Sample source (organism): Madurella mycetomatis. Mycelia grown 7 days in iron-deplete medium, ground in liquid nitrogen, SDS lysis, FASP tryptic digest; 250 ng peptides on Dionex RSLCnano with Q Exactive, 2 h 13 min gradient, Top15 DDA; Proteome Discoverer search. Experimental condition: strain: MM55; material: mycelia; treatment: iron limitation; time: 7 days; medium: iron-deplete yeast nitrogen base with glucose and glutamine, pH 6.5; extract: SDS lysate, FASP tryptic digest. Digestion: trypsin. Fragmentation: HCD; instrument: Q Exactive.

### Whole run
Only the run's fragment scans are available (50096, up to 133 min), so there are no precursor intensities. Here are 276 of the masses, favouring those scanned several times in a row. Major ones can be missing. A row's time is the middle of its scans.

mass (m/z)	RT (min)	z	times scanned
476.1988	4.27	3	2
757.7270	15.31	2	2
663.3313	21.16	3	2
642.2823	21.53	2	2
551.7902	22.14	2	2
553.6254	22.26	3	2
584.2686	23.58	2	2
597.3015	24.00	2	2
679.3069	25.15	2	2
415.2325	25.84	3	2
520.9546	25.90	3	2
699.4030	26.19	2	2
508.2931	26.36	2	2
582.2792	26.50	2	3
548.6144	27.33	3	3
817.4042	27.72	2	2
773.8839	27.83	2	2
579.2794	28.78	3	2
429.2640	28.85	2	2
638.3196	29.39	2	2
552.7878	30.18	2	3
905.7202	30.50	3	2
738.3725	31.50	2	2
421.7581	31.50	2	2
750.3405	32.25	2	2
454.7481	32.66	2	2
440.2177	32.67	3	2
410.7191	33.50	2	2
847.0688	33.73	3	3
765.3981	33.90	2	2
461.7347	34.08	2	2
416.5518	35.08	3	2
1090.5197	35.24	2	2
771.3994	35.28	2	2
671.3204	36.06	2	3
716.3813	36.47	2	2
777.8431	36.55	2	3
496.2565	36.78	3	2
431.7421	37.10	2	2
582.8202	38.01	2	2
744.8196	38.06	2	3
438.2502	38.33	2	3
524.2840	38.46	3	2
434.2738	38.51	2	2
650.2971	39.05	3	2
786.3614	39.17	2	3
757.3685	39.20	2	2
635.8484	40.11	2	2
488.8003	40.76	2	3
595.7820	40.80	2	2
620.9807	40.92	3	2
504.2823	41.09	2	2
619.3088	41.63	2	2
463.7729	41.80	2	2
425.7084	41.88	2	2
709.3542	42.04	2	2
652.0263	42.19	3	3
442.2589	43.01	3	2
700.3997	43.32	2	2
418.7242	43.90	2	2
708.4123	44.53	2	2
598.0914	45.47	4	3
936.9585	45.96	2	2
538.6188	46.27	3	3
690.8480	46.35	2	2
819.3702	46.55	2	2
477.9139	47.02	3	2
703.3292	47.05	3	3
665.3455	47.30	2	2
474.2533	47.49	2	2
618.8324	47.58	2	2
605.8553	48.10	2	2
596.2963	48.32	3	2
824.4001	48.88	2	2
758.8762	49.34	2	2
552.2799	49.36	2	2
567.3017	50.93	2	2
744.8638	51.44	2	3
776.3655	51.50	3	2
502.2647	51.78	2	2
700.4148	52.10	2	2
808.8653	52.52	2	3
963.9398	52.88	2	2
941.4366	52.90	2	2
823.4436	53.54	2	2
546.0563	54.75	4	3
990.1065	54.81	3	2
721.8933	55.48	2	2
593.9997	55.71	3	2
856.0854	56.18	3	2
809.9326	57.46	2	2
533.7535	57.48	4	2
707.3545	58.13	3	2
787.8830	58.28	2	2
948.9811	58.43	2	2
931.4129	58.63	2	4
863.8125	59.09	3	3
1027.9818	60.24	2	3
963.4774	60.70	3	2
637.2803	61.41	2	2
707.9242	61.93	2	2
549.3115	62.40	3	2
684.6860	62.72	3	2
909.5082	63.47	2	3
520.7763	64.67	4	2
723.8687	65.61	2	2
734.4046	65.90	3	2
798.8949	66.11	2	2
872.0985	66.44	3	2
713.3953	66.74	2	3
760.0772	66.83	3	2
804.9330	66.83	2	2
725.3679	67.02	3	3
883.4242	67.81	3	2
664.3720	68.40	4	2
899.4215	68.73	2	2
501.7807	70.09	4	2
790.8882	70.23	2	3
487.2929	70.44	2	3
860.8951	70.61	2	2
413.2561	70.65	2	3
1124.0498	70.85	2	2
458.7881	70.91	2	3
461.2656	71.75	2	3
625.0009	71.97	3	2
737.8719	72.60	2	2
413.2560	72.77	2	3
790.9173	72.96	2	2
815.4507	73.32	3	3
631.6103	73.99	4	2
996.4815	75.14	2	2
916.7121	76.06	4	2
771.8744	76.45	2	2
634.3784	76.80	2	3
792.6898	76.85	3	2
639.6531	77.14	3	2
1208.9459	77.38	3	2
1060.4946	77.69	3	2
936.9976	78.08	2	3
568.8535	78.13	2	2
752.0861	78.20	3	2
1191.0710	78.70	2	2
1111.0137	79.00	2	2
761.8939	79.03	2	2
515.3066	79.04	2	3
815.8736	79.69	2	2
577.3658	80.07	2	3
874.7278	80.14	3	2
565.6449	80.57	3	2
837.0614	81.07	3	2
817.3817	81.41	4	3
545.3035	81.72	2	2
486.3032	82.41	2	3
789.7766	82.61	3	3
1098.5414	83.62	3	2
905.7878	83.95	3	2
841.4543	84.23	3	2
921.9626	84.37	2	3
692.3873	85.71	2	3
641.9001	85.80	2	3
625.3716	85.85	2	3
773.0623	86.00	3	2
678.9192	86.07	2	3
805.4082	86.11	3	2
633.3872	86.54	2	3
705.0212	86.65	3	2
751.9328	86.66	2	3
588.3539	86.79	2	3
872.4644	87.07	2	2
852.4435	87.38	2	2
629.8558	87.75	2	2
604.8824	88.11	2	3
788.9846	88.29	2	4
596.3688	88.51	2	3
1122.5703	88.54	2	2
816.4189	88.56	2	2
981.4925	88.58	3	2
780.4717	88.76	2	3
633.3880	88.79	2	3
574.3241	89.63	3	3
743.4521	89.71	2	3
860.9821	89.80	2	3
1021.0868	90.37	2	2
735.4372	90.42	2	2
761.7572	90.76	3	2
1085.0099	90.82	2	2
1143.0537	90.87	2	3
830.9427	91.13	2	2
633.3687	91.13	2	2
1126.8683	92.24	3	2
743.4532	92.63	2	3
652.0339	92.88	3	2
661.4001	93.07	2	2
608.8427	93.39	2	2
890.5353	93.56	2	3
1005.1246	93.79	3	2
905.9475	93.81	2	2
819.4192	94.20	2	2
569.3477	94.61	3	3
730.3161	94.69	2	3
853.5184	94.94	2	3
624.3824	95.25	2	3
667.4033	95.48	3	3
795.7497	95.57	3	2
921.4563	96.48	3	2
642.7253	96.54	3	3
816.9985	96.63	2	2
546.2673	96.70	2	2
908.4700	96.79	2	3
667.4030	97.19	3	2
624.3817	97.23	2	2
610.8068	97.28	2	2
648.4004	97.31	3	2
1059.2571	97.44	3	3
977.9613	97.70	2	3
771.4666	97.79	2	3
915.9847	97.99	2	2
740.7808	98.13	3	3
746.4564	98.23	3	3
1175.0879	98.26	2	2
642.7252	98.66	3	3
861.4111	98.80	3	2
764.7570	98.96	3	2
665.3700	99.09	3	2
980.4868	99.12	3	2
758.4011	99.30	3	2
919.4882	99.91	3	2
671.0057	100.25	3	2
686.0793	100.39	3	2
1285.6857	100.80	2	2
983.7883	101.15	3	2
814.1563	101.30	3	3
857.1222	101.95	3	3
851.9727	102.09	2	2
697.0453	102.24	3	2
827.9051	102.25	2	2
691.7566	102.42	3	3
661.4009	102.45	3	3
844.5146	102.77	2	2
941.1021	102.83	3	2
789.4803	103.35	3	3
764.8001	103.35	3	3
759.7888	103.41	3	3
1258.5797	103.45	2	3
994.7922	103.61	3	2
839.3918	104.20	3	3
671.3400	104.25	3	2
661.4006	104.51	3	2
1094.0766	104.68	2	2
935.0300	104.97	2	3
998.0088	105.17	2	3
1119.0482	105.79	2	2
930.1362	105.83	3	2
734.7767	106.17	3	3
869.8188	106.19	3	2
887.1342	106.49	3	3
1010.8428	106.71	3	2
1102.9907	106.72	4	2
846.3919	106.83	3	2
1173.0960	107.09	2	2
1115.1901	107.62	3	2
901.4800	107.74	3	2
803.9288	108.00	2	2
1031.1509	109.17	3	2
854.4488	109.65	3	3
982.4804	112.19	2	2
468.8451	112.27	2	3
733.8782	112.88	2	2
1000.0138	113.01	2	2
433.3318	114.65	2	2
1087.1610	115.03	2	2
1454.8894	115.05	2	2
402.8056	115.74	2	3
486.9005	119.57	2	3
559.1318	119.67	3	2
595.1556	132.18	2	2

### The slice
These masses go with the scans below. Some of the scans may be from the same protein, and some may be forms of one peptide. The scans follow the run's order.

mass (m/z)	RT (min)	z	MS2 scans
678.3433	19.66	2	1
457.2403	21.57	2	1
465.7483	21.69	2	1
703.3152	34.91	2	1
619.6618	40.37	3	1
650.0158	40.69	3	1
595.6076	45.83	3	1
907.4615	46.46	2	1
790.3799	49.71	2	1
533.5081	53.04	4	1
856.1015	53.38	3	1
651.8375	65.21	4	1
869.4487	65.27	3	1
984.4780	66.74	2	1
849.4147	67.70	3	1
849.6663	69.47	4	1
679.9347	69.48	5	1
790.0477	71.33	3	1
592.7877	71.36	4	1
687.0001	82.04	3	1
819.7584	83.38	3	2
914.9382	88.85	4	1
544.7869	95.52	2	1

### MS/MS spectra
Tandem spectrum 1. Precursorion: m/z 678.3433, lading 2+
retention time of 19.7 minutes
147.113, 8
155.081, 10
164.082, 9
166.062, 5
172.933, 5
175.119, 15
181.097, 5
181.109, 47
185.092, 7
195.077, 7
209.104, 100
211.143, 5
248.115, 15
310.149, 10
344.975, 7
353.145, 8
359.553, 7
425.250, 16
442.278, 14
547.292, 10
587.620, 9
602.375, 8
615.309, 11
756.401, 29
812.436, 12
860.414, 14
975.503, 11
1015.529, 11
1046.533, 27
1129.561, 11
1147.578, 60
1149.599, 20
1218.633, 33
Putative peptide: HATAYQNQPLGR (secure)
Protein: mitochondrial processing peptidase (MMYC01_208510, A0A175VUV3)
Annotation:
- b2, 209.104
- y10, 1147.578
- a2, 181.109
- y11, 1218.633
- y9, 1046.533
- y4-NH3, 425.250
- y1, 175.119
- y4, 442.278
- y7, 812.436
- y8, 975.503
- y10-H2O, 1129.561
- b3, 310.149
- int(PL), 211.143

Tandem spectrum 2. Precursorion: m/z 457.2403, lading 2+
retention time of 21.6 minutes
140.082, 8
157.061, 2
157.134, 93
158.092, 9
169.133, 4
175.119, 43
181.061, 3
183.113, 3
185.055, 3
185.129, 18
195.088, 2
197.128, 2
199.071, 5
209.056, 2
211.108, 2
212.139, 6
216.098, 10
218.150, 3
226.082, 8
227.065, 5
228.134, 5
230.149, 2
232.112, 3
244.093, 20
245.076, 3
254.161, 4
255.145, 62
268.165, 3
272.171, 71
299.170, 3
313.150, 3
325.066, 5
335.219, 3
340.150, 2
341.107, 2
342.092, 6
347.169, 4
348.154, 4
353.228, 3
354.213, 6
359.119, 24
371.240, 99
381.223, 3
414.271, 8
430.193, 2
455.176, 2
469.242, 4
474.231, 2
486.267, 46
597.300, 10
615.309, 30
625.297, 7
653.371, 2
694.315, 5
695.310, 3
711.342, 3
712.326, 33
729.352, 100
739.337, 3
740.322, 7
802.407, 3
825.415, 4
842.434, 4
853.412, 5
Putative peptide: ALNEDVPR (secure)
Protein: mitochondrial processing peptidase (MMYC01_208510, A0A175VUV3)
Annotation:
- y6, 729.352
- y3, 371.240
- a2, 157.134
- y2, 272.171
- y2-NH3, 255.145
- y4, 486.267
- y1, 175.119
- y6-NH3, 712.326
- y5, 615.309
- int(NED), 359.119
- int(NE), 244.093
- b2, 185.129
- y5-H2O, 597.300
- int(NE-CO), 216.098
- y1-NH3, 158.092
- int(NE-H2O), 226.082
- y3-NH3, 354.213
- int(LN), 228.134
- int(ED-H2O), 227.065
- int(VP-CO), 169.133
- y7, 842.434
- y2-H2O, 254.161
- y7-NH3, 825.415
- y4-NH3, 469.242
- b3, 299.170
- y6-H2O, 711.342
- y3-H2O, 353.228
- int(ED), 245.076
- int(NED-H2O), 341.107
- int(VP), 197.128

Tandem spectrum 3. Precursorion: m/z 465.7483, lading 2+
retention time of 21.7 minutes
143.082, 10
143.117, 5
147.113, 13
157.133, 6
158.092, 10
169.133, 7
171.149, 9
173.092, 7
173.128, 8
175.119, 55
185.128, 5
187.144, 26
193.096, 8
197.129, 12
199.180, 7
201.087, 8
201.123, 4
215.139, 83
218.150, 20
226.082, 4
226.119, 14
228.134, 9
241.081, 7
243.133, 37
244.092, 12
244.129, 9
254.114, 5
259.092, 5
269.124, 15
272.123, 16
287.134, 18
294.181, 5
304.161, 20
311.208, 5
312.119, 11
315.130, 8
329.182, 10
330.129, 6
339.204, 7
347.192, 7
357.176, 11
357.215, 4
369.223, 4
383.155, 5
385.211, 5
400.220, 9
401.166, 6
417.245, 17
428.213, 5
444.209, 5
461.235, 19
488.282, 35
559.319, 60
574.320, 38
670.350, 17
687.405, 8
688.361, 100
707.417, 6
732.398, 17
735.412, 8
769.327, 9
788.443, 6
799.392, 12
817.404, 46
Putative peptide: LEEAAIER (secure)
Protein: mitochondrial processing peptidase (MMYC01_208510, A0A175VUV3)
Annotation:
- y6, 688.361
- a2, 215.139
- y5, 559.319
- y1, 175.119
- y7, 817.404
- b2, 243.133
- y4, 488.282
- y2, 304.161
- y2-NH3, 287.134
- y3, 417.245
- y6-H2O, 670.350
- int(EAA), 272.123
- y7-H2O, 799.392
- int(EEA-H2O), 312.119
- int(AA), 143.082
- y1-NH3, 158.092
- y3-NH3, 400.220
- int(EA), 201.087
- int(EE-H2O), 241.081
- int(EA-CO), 173.092
- int(AI-CO), 157.133
- int(EEA), 330.129
- int(EEAA), 401.166
- int(EE), 259.092
- int(EAA-H2O), 254.114
- int(EAAI), 385.211
- int(AI), 185.128

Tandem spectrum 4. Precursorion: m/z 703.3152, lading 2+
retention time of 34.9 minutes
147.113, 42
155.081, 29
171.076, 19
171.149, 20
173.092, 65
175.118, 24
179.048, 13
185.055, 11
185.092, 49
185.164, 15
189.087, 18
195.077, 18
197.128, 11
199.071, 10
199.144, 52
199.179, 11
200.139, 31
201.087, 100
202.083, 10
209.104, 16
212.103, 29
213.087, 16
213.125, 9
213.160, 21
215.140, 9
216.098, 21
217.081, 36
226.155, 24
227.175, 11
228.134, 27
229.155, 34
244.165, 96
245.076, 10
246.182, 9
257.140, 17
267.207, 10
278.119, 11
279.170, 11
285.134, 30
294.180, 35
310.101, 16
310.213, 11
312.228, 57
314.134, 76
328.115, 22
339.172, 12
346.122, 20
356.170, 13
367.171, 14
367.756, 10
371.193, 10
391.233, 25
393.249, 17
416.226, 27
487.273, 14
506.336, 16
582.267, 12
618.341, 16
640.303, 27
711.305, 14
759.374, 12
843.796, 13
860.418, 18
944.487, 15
Putative peptide: AETDETNGTAHFL (secure)
Protein: mitochondrial processing peptidase (MMYC01_208510, A0A175VUV3)
Annotation:
- b2, 201.087
- a2, 173.092
- y3, 416.226
- y8, 860.418
- y4, 487.273
- y7, 759.374
- y2, 279.170
- y7-H2O^2, 371.193

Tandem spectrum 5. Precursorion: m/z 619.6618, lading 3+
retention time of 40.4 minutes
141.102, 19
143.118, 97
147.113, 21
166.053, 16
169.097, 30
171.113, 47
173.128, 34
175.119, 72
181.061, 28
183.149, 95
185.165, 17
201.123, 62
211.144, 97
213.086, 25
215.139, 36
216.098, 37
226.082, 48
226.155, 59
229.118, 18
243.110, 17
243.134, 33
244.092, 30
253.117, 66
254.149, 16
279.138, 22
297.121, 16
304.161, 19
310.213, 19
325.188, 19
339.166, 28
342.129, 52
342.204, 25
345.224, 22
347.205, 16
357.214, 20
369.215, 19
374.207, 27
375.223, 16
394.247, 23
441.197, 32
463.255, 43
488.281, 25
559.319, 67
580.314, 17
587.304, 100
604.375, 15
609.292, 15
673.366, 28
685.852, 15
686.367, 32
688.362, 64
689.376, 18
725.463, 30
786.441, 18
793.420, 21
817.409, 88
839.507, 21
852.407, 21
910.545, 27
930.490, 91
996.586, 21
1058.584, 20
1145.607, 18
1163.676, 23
Compared with scan 3, this peptide measures about 926.48 Da heavier. Recurring here: that scan's y1, y2, y4, y5, y6 and y7.
Putative peptide: QDILQNSKLEEAAIER (secure)
Protein: mitochondrial processing peptidase (MMYC01_208510, A0A175VUV3)
Annotation:
- y8, 930.490
- y7, 817.409
- y1, 175.119
- y5, 559.319
- y6, 688.362
- b2-H2O, 226.082
- a2, 216.098
- b2, 244.092
- b3-H2O, 339.166
- int(DIL), 342.204
- y4, 488.281
- y9, 1058.584
- y2, 304.161
- y10, 1145.607
- b5-H2O, 580.314
- y12-NH3^2, 685.852

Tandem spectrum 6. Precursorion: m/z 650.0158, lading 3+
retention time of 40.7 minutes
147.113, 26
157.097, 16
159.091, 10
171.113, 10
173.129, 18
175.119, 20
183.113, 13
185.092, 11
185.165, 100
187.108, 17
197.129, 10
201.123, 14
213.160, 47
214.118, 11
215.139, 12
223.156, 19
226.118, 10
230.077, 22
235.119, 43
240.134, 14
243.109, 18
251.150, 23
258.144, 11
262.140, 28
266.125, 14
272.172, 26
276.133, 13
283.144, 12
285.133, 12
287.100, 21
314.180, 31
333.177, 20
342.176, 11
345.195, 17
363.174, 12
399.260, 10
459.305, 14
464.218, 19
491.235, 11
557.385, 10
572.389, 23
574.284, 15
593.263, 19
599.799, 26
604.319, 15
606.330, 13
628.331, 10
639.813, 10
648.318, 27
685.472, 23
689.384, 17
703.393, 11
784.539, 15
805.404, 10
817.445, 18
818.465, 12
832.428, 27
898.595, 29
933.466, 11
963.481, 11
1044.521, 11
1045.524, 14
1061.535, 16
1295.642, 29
Putative peptide: VLVGAGGVPHQQLVEMADK (secure)
Protein: mitochondrial processing peptidase (MMYC01_208510, A0A175VUV3)
Annotation:
- a2, 185.165
- b2, 213.160
- y11, 1295.642
- y2, 262.140
- y11^2, 648.318
- y10^2, 599.799
- y1, 147.113
- y3, 333.177
- y4, 464.218
- y5, 593.263
- int(GAGG), 243.109
- y9, 1061.535
- int(PHQQL), 604.319
- y8, 933.466
- int(PHQQ), 491.235
- int(GGV), 214.118
- int(PHQQLV), 703.393
- y11-NH3^2, 639.813
- y7, 805.404

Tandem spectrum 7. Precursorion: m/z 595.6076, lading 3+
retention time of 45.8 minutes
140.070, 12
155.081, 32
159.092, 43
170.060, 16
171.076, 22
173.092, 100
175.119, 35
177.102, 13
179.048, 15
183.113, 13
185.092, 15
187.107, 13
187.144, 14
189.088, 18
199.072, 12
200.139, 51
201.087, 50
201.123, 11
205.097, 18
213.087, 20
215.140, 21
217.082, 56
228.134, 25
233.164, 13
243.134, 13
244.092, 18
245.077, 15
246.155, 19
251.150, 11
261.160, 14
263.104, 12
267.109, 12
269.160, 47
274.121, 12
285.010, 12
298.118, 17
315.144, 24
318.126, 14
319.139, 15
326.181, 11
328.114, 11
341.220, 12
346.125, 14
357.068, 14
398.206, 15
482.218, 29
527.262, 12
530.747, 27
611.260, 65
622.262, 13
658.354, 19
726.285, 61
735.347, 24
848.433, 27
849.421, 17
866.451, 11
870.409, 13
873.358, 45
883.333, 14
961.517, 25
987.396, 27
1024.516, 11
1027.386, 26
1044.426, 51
Compared with scan 4, this peptide measures about 379.19 Da heavier. The peaks in common include that scan's b2. Shifted by that mass: scan 4's y2 to 658.354 (y5 here), y4 to 866.451 (y7 here).
Putative peptide: AETDETNGTAHFLEHL (probable)
Protein: mitochondrial processing peptidase (MMYC01_208510, A0A175VUV3)
Annotation:
- a2, 173.092
- b2, 201.087
- y2, 269.160
- y7-H2O, 848.433
- y5, 658.354
- y3, 398.206
- y2-H2O, 251.150
- y7, 866.451
- y9, 1024.516

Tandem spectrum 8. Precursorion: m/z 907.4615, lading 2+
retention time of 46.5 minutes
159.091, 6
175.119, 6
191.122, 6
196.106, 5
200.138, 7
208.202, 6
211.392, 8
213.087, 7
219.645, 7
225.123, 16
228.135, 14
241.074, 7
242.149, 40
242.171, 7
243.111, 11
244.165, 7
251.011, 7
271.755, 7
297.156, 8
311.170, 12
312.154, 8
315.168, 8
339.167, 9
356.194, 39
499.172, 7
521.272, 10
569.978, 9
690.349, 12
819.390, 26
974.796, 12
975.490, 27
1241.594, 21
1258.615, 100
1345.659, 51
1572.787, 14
Putative peptide: LQNISPWGVETAQNTR (secure)
Protein: Lysophospholipid acyltransferase (MMYC01_207135, A0A175VVE3)
Annotation:
- y11, 1258.615
- y12, 1345.659
- b2, 242.149
- b3, 356.194
- y9, 975.490
- y7, 819.390
- y11-NH3, 1241.594
- b2-NH3, 225.123
- y14, 1572.787
- int(NI), 228.135
- y6, 690.349
- int(QN), 243.111
- b3-NH3, 339.167
- int(NIS), 315.168
- int(NIS-H2O), 297.156
- int(NI-CO), 200.138
- y1, 175.119
- W immonium, 159.091

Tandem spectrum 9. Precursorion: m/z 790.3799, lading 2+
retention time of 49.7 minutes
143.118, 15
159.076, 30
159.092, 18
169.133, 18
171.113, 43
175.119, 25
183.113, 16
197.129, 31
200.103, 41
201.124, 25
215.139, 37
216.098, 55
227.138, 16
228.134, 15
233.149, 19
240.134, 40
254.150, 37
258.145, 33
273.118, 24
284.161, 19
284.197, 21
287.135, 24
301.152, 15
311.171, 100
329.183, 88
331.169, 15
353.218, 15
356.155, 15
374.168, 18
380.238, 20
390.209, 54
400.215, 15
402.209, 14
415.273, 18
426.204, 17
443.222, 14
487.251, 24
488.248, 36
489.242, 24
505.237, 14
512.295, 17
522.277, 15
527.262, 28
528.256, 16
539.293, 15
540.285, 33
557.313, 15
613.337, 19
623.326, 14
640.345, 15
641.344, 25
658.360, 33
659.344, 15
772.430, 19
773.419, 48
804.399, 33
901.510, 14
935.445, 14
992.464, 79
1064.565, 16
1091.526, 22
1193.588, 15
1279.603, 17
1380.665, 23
Putative peptide: AQTSTVGMWIDAGSR (secure)
Protein: mitochondrial processing peptidase (MMYC01_208510, A0A175VUV3)
Annotation:
- y9, 992.464
- int(AGS), 216.098
- y4, 390.209
- b2, 200.103
- int(TVG-H2O), 240.134
- y7, 804.399
- int(TVG), 258.145
- y1, 175.119
- y13, 1380.665
- y10, 1091.526
- W immonium, 159.092
- y12, 1279.603
- b3, 301.152
- y8, 935.445
- y5, 505.237

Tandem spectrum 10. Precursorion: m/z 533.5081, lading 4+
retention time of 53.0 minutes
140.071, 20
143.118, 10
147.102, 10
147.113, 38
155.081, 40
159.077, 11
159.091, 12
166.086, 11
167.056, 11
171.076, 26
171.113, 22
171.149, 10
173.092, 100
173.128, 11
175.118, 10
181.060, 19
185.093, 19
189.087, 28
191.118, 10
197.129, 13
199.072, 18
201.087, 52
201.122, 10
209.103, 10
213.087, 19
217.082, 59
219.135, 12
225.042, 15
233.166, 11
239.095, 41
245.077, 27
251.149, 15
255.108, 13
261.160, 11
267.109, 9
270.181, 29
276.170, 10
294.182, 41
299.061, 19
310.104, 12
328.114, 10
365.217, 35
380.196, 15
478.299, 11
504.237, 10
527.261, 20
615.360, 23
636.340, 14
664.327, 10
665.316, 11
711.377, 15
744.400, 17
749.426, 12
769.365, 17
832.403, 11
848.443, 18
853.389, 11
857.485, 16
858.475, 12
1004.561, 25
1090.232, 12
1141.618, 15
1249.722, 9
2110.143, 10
Against scan 7, this peptide measures about 346.20 Da heavier. The peaks in common include scan 7's b2. Shifted by that mass: scan 7's y2 to 615.360 (y5 here), y3 to 744.400 (y6 here), y5 to 1004.561 (y8 here).
Putative peptide: AETDETNGTAHFLEHLAFK (secure)
Protein: mitochondrial processing peptidase (MMYC01_208510, A0A175VUV3)
Annotation:
- a2, 173.092
- b2, 201.087
- y2, 294.182
- y1, 147.113
- y3, 365.217
- y8, 1004.561
- y5, 615.360
- int(HFLE), 527.261
- y6, 744.400
- y7, 857.485
- y9, 1141.618
- y4, 478.299
- y2-H2O, 276.170

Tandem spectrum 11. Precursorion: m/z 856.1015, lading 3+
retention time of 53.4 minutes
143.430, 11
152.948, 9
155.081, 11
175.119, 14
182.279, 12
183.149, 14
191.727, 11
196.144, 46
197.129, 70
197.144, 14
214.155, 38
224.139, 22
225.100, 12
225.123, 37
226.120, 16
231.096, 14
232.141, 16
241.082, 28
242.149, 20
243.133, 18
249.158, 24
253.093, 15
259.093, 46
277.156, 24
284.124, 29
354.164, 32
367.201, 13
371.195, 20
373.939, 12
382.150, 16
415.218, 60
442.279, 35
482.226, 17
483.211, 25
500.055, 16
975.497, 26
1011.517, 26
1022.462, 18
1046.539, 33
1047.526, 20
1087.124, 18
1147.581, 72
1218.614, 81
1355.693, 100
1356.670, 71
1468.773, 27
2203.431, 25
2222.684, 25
Putative peptide: QLEEVVFDHLHATAYQNQPLGR picked at isotope +1 (secure)
Protein: mitochondrial processing peptidase (MMYC01_208510, A0A175VUV3)
Annotation:
- y12, 1355.693
- y11, 1218.614
- y10, 1147.581
- int(EE), 259.093
- a2, 214.155
- b2-NH3, 225.123
- y4, 442.279
- y9, 1046.539
- b3-NH3, 354.164
- int(EE-H2O), 241.082
- y13, 1468.773
- y8, 975.497
- b4-NH3, 483.211
- y5-NH3^2, 277.156
- b2-H2O, 224.139
- b3, 371.195
- b2, 242.149
- int(LE), 243.133
- b4-H2O, 482.226
- int(QP), 226.120
- y2, 232.141
- int(DH), 253.093
- int(EE-CO), 231.096
- y1, 175.119
- int(DH-CO), 225.100

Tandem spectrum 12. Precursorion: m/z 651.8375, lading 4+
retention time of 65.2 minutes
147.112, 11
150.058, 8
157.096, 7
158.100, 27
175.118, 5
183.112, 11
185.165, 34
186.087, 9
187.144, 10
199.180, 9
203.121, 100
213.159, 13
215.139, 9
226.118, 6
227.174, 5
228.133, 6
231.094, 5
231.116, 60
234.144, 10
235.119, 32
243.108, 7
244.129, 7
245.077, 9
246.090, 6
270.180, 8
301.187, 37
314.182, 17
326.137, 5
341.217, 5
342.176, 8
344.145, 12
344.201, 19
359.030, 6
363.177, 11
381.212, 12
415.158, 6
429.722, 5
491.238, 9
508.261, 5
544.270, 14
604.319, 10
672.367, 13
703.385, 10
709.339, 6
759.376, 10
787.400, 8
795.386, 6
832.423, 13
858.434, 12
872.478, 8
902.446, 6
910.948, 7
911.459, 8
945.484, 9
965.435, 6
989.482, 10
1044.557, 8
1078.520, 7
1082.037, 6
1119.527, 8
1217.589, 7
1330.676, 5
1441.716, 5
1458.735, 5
Putative peptide: MVLVGAGGVPHQQLVEMADKYFSK (secure)
Protein: mitochondrial processing peptidase (MMYC01_208510, A0A175VUV3)
Annotation:
- a2, 203.121
- b2, 231.116
- b3, 344.201
- y4, 544.270
- y5, 672.367
- y7, 858.434
- y3, 381.212
- int(PHQ), 363.177
- y1, 147.112
- int(PHQQL), 604.319
- int(PHQQLV), 703.385
- y2, 234.144
- y8, 989.482
- int(PHQQ), 491.238
- int(GAG), 186.087
- int(LVG), 270.180
- y6, 787.400
- int(GAGG), 243.108
- y15^2, 910.948
- y10, 1217.589
- int(VGA), 228.133
- y15-NH3^2, 902.446
- int(QLV), 341.217
- y12-NH3, 1441.716
- y12, 1458.735
- y11, 1330.676
- y7^2, 429.722

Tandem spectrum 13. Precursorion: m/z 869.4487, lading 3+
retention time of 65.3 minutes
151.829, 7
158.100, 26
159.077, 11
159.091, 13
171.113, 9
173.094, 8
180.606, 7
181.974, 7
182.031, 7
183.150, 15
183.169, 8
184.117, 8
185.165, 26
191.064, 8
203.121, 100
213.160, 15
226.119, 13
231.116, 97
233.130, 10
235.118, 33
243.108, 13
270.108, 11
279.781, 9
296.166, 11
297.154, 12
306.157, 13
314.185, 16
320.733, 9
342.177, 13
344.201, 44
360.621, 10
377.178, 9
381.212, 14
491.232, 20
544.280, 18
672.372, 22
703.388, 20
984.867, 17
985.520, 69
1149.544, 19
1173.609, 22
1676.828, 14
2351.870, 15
Putative peptide: MVLVGAGGVPHQQLVEMADKYFSK picked at isotope +2 (uncertain)
Protein: mitochondrial processing peptidase (MMYC01_208510, A0A175VUV3), if the peptide is right
Annotation:
- a2, 203.121
- b2, 231.116
- b3, 344.201
- y5, 672.372
- int(PHQQLV), 703.388
- y4, 544.280
- y3, 381.212
- int(GAGG), 243.108

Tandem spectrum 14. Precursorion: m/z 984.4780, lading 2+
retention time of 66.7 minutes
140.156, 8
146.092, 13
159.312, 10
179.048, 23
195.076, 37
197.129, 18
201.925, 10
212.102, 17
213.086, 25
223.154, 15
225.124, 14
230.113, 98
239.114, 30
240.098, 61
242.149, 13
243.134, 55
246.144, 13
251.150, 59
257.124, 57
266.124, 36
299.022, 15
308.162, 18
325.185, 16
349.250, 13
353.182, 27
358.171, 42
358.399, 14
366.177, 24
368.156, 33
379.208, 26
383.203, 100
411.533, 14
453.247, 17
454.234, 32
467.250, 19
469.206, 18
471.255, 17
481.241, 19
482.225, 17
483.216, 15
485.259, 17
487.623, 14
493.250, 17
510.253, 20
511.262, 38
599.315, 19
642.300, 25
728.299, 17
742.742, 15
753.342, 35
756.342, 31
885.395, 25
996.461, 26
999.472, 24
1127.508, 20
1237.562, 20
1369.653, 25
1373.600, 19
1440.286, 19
Putative peptide: TQQQLELEIENMGAHLN (secure)
Protein: mitochondrial processing peptidase (MMYC01_208510, A0A175VUV3)
Annotation:
- y3, 383.203
- b2, 230.113
- b3, 358.171
- y5, 511.262
- int(GAH), 266.124
- y4, 454.234
- y7, 756.342
- int(GAHL), 379.208
- y12, 1369.653
- y6, 642.300
- b2-NH3, 213.086
- y8, 885.395
- y3-NH3, 366.177
- y10, 1127.508
- b5, 599.315
- b4-NH3, 469.206
- b2-H2O, 212.102
- int(LELE), 485.259
- y2, 246.144

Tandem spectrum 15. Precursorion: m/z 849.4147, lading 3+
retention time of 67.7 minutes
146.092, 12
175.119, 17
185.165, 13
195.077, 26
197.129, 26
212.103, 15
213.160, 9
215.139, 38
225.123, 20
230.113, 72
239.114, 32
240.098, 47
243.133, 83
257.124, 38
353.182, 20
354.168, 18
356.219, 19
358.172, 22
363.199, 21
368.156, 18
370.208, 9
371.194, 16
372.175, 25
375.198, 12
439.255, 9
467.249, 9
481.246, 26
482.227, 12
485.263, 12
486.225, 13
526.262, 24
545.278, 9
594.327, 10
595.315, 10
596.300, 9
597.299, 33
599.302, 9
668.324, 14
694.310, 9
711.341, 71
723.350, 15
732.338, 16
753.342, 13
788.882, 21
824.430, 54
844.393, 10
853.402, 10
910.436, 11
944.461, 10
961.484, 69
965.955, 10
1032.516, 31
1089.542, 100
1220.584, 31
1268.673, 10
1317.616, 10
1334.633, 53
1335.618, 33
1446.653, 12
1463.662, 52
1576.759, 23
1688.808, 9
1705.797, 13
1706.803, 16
Relative to scan 14, this peptide measures about 578.28 Da heavier. Recurring here: scan 14's b2 and b3. Shifted by that mass: that scan's y2 to 824.430 (y7 here), y3 to 961.484 (y8 here), y4 to 1032.516 (y9 here), y5 to 1089.542 (y10 here), y6 to 1220.584 (y11 here).
Putative peptide: TQQQLELEIENMGAHLNAYTSR (secure)
Protein: mitochondrial processing peptidase (MMYC01_208510, A0A175VUV3)
Annotation:
- y10, 1089.542
- int(LE), 243.133
- b2, 230.113
- y6, 711.341
- y8, 961.484
- y7, 824.430
- y12, 1334.633
- y13, 1463.662
- int(QQ), 257.124
- int(LE-CO), 215.139
- y5, 597.299
- y9, 1032.516
- y11, 1220.584
- y8^2, 481.246
- int(ELE), 372.175
- y4, 526.262
- y14, 1576.759
- b3, 358.172
- y14^2, 788.882
- y3, 363.199
- int(LE-H2O), 225.123
- int(QLE-H2O), 353.182
- int(LEL), 356.219
- int(ELE-H2O), 354.168
- y1, 175.119
- y13^2, 732.338
- int(QLE), 371.194
- y15 iso1, 1706.803
- b2-H2O, 212.103
- y15, 1705.797
- y13-NH3, 1446.653
- int(LELE), 485.263
- y15^2, 853.402
- y8-NH3, 944.461
- y15-H2O^2, 844.393
- y17-NH3^2, 965.955
- y6-NH3, 694.310
- y10^2, 545.278
- int(QQL), 370.208

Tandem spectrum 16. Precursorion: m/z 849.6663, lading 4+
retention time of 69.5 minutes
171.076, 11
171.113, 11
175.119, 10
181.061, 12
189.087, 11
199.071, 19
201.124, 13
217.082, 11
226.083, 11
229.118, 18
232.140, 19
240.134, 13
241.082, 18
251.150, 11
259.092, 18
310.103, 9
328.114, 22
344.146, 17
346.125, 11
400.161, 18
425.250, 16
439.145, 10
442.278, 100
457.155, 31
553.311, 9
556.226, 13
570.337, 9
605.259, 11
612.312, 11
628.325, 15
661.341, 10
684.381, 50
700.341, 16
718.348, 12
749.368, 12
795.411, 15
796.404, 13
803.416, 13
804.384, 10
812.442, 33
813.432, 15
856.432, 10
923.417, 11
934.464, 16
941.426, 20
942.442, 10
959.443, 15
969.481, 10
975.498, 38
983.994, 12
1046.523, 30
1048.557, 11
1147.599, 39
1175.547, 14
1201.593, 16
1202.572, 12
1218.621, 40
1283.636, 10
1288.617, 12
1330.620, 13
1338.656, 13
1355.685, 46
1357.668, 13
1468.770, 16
Compared with scan 1, the neutral mass is about 2039.96 Da heavier. Recurring here: that scan's y1, y4, y7, y8, y10 and y11.
Putative peptide: ESEEVEKQLEEVVFDHLHATAYQNQPLGR (secure)
Protein: mitochondrial processing peptidase (MMYC01_208510, A0A175VUV3)
Annotation:
- y4, 442.278
- y6, 684.381
- y12, 1355.685
- y11, 1218.621
- y10, 1147.599
- y8, 975.498
- y7, 812.442
- b4-H2O, 457.155
- b3-H2O, 328.114
- b8-H2O, 941.426
- b2-H2O, 199.071
- y2, 232.140
- int(EE-H2O), 241.082
- int(EV), 229.118
- int(FDH), 400.161
- int(EE), 259.092
- y11-NH3, 1201.593
- y13, 1468.770
- y16^2, 934.464
- y4-NH3, 425.250
- b8, 959.443
- y7-NH3, 795.411
- y12-NH3, 1338.656
- y14^2, 803.416
- b5-H2O, 556.226
- int(EV-CO), 201.124
- y17^2, 983.994
- b21-NH3^2, 1202.572
- a2, 189.087
- b3, 346.125
- b2, 217.082
- int(LG), 171.113
- int(HL), 251.150
- y1, 175.119
- y5-NH3, 553.311
- y5, 570.337

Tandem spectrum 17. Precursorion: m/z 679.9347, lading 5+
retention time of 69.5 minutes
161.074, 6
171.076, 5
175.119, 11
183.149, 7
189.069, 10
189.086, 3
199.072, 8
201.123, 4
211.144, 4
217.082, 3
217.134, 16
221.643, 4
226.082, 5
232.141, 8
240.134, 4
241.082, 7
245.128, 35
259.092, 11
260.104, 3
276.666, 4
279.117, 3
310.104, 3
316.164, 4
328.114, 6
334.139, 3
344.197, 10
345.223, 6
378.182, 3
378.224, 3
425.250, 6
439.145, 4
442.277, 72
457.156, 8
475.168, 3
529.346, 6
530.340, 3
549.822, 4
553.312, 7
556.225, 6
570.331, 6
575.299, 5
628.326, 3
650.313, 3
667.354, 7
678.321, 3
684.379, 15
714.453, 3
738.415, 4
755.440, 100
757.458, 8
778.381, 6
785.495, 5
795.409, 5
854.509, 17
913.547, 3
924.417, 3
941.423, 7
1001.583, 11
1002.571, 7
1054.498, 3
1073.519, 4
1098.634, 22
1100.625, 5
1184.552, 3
Same neutral mass as scan 16, at another charge and at about the same time. Shared peaks include scan 16's b2, y1, y2, y4, y5 and y6.
Putative peptide: ESEEVEKQLEEVVFDHLHATAYQNQPLGR (probable)
Protein: mitochondrial processing peptidase (MMYC01_208510, A0A175VUV3)
Annotation:
- y4, 442.277
- y6, 684.379
- y1, 175.119
- b4-H2O, 457.156
- b2-H2O, 199.072
- y2, 232.141
- y5-NH3, 553.312
- y6-NH3, 667.354
- b8-H2O, 941.423
- b5-H2O, 556.225
- y3, 345.223
- y4-NH3, 425.250
- y5, 570.331
- b3-H2O, 328.114
- y7-NH3, 795.409
- y4^2, 221.643
- b4, 475.168
- a2, 189.086
- b9-H2O, 1054.498
- b2, 217.082

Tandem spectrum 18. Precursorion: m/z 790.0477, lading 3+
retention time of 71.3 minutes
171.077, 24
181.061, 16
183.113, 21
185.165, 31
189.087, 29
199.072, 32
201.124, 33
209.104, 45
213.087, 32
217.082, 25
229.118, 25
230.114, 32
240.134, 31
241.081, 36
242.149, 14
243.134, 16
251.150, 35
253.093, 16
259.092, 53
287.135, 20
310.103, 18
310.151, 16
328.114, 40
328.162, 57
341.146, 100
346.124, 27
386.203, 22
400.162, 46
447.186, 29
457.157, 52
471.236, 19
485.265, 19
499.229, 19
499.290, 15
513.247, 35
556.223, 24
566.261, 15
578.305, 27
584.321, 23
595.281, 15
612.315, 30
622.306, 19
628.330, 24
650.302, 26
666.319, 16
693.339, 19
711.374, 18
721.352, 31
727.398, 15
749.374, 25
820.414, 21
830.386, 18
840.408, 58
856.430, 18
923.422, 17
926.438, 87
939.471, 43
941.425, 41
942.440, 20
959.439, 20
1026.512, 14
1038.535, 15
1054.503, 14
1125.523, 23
Relative to scan 16, the neutral mass is about 1027.51 Da lighter. Recurring here: that scan's b2, b3 and b8. Shifted by that mass: scan 16's y12 to 328.162 (y3 here).
Putative peptide: ESEEVEKQLEEVVFDHLHAT (probable)
Protein: mitochondrial processing peptidase (MMYC01_208510, A0A175VUV3)
Annotation:
- y7, 840.408
- y3, 328.162
- b4-H2O, 457.157
- int(FDH), 400.162
- y8, 939.471
- b8-H2O, 941.425
- b3-H2O, 328.114
- int(FDHL), 513.247
- b2-H2O, 199.072
- a2, 189.087
- b3, 346.124
- y5, 578.305
- b2, 217.082
- b5-H2O, 556.223
- int(EKQ), 386.203
- b8, 959.439
- y6, 693.339
- int(VFDH), 499.229
- y3-H2O, 310.151
- int(EKQL), 499.290
- y9, 1038.535
- b9-H2O, 1054.503

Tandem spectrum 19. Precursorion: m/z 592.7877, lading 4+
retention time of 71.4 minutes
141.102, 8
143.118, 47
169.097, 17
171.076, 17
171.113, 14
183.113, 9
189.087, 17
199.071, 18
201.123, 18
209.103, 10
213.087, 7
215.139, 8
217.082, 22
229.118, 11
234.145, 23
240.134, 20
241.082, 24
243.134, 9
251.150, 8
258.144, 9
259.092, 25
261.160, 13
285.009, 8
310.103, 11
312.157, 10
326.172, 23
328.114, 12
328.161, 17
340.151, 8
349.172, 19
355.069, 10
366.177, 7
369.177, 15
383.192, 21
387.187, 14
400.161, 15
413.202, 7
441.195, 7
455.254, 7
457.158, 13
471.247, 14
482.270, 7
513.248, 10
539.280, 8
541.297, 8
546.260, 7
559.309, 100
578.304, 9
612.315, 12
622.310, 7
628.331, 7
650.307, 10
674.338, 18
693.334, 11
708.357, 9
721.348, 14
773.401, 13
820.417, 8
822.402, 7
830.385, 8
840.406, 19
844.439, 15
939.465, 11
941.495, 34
Same neutral mass as scan 18, in a different charge state and at about the same time. Recurring here: scan 18's b2, y3, y5, y6, y7 and y8.
Putative peptide: ESEEVEKQLEEVVFDHLHAT (probable)
Protein: mitochondrial processing peptidase (MMYC01_208510, A0A175VUV3)
Annotation:
- b2, 217.082
- y7, 840.406
- b2-H2O, 199.071
- y3, 328.161
- a2, 189.087
- b4-H2O, 457.158
- b3-H2O, 328.114
- y6, 693.334
- y8, 939.465
- y5, 578.304
- y7-H2O, 822.402

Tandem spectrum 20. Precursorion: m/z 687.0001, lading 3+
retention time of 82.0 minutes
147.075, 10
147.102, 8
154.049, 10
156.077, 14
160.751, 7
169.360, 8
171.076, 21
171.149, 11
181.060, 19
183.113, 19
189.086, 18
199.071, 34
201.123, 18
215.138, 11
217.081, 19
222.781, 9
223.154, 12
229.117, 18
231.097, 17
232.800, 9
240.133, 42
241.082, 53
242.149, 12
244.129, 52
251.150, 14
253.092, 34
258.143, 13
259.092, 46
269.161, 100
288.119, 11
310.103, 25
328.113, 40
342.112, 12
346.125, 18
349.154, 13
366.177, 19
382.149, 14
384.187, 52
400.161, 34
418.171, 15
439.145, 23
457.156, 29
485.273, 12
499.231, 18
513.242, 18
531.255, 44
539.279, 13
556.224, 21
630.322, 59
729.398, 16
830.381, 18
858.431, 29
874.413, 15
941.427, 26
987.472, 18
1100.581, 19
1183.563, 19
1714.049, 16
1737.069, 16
Compared with scan 18, this peptide measures about 309.14 Da lighter. Shared peaks include that scan's b2 and b3. Moved by the same mass: that scan's y5 to 269.161 (y2 here), y6 to 384.187 (y3 here), y7 to 531.255 (y4 here), y8 to 630.322 (y5 here), y9 to 729.398 (y6 here).
Putative peptide: ESEEVEKQLEEVVFDHL (secure)
Protein: mitochondrial processing peptidase (MMYC01_208510, A0A175VUV3)
Annotation:
- y2, 269.161
- y5, 630.322
- int(EE-H2O), 241.082
- y3, 384.187
- int(EE), 259.092
- y4, 531.255
- int(EK-H2O), 240.133
- b3-H2O, 328.113
- int(FDH), 400.161
- b2-H2O, 199.071
- int(DH), 253.092
- y7, 858.431
- b4-H2O, 457.156
- b8-H2O, 941.427
- b5-H2O, 556.224
- b2, 217.081
- b10-H2O, 1183.563
- y3-H2O, 366.177
- int(EV-CO), 201.123
- b3, 346.125
- a2, 189.086
- int(VFDH), 499.231
- y8, 987.472
- y4-H2O, 513.242
- int(EV), 229.117
- int(EE-CO), 231.097
- y6, 729.398
- y2-H2O, 251.150
- int(EK), 258.143
- int(QL), 242.149
- int(VEKQ), 485.273

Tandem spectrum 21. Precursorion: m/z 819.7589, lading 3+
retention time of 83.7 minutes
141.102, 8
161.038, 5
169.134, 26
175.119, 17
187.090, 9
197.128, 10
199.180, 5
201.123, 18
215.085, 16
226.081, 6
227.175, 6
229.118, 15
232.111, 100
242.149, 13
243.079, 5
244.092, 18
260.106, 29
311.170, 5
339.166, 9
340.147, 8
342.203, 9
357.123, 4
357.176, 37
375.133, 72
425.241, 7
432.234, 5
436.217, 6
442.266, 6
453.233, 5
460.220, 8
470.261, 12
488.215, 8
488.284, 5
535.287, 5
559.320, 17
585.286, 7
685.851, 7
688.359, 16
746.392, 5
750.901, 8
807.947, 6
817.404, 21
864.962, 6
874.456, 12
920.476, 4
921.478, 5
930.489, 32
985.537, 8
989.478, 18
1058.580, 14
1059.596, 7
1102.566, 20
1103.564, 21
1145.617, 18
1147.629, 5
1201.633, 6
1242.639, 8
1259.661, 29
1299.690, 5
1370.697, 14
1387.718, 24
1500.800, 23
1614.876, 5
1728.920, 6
Against scan 5, the neutral mass is about 600.29 Da heavier. Recurring here: that scan's y1, y4, y5, y6, y7, y8, y9 and y10.
Putative peptide: C(+57.02)VDILQDILQNSKLEEAAIER (secure)
Protein: mitochondrial processing peptidase (MMYC01_208510, A0A175VUV3)
Annotation:
- a2, 232.111
- b3, 375.133
- int(LQD), 357.176
- y8, 930.489
- b2, 260.106
- y11, 1259.661
- y12, 1387.718
- y13, 1500.800
- y7, 817.404
- y10, 1145.617
- int(DI-CO), 201.123
- int(QD), 244.092
- y1, 175.119
- y5, 559.320
- y6, 688.359
- int(DI), 229.118
- y9, 1058.580
- y12-NH3, 1370.697
- int(LQ), 242.149
- int(DILQ), 470.261
- int(DIL), 342.203
- b4, 488.215
- y13^2, 750.901
- a4, 460.220
- y17^2, 985.537
- y11-NH3, 1242.639
- y12-NH3^2, 685.851
- int(IL), 227.175
- y15^2, 864.962
- y15, 1728.920
- y4, 488.284
- int(IL-CO), 199.180
- y16-NH3^2, 920.476
- b3-H2O, 357.123

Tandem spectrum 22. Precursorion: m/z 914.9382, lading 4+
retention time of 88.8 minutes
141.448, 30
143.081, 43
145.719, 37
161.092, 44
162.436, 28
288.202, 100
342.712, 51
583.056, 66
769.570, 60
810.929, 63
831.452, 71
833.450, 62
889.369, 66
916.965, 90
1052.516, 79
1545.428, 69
Putative peptide: STSSDSLSSSREPVMGITPDLEREFDEVVSEIR picked at isotope +2 (uncertain)
Protein: Lysophospholipid acyltransferase (MMYC01_207135, A0A175VVE3), if the peptide is right
Annotation:
- y2, 288.202
- y15^2, 916.965
- y18^2, 1052.516
- y7, 831.452
- y13^2, 810.929
- y6-H2O^2, 342.712
- a2, 161.092

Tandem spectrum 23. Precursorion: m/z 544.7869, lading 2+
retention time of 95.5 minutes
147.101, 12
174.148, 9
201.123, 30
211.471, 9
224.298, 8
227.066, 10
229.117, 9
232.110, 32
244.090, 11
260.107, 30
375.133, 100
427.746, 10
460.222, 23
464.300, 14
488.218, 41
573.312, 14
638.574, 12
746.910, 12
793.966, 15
Putative peptide: C(+57.02)VDILQDIL (uncertain)
Protein: mitochondrial processing peptidase (MMYC01_208510, A0A175VUV3), if the peptide is right
Annotation:
- b3, 375.133
- b4, 488.218
- a2, 232.110
- int(DI-CO), 201.123
- b2, 260.107
- a4, 460.222
- int(DI), 229.117

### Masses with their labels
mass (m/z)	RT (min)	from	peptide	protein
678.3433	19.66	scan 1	HATAYQNQPLGR	mitochondrial processing peptidase (A0A175VUV3)
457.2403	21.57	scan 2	ALNEDVPR	mitochondrial processing peptidase (A0A175VUV3)
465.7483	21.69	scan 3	LEEAAIER	mitochondrial processing peptidase (A0A175VUV3)
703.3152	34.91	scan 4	AETDETNGTAHFL	mitochondrial processing peptidase (A0A175VUV3)
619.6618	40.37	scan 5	QDILQNSKLEEAAIER	mitochondrial processing peptidase (A0A175VUV3)
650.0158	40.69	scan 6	VLVGAGGVPHQQLVEMADK	mitochondrial processing peptidase (A0A175VUV3)
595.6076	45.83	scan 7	AETDETNGTAHFLEHL	mitochondrial processing peptidase (A0A175VUV3)
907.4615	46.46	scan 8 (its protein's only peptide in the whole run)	LQNISPWGVETAQNTR	Lysophospholipid acyltransferase (A0A175VVE3) (rests on one peptide)
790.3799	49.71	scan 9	AQTSTVGMWIDAGSR	mitochondrial processing peptidase (A0A175VUV3)
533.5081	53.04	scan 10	AETDETNGTAHFLEHLAFK	mitochondrial processing peptidase (A0A175VUV3)
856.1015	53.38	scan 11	QLEEVVFDHLHATAYQNQPLGR picked at isotope +1	mitochondrial processing peptidase (A0A175VUV3)
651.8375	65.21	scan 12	MVLVGAGGVPHQQLVEMADKYFSK	mitochondrial processing peptidase (A0A175VUV3)
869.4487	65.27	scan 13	MVLVGAGGVPHQQLVEMADKYFSK picked at isotope +2 (uncertain)	mitochondrial processing peptidase (A0A175VUV3), if the peptide is right
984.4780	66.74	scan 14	TQQQLELEIENMGAHLN	mitochondrial processing peptidase (A0A175VUV3)
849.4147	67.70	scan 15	TQQQLELEIENMGAHLNAYTSR	mitochondrial processing peptidase (A0A175VUV3)
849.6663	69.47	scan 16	ESEEVEKQLEEVVFDHLHATAYQNQPLGR	mitochondrial processing peptidase (A0A175VUV3)
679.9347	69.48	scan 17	ESEEVEKQLEEVVFDHLHATAYQNQPLGR	mitochondrial processing peptidase (A0A175VUV3)
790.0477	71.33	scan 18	ESEEVEKQLEEVVFDHLHAT	mitochondrial processing peptidase (A0A175VUV3)
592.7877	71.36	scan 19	ESEEVEKQLEEVVFDHLHAT	mitochondrial processing peptidase (A0A175VUV3)
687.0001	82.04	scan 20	ESEEVEKQLEEVVFDHL	mitochondrial processing peptidase (A0A175VUV3)
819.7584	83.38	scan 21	C(+57.02)VDILQDILQNSKLEEAAIER	mitochondrial processing peptidase (A0A175VUV3)
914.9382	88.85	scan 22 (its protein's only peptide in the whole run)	STSSDSLSSSREPVMGITPDLEREFDEVVSEIR picked at isotope +2 (uncertain)	Lysophospholipid acyltransferase (A0A175VVE3), if the peptide is right (rests on one peptide)
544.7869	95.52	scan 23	C(+57.02)VDILQDIL (only a guess)	mitochondrial processing peptidase (A0A175VUV3), if the peptide is right

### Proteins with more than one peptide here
- Scans 1, 2, 3, 4, 5, 6, 7, 9, 10, 11, 12, 14, 15, 16, 17, 18, 19, 20 and 21: 17 peptides of mitochondrial processing peptidase (MMYC01_208510, A0A175VUV3). These scans cover residues 59-92, 98-119, 128-156, 164-192 and 222-245 of its 475 residues. Scans 13 and 23 may belong here too.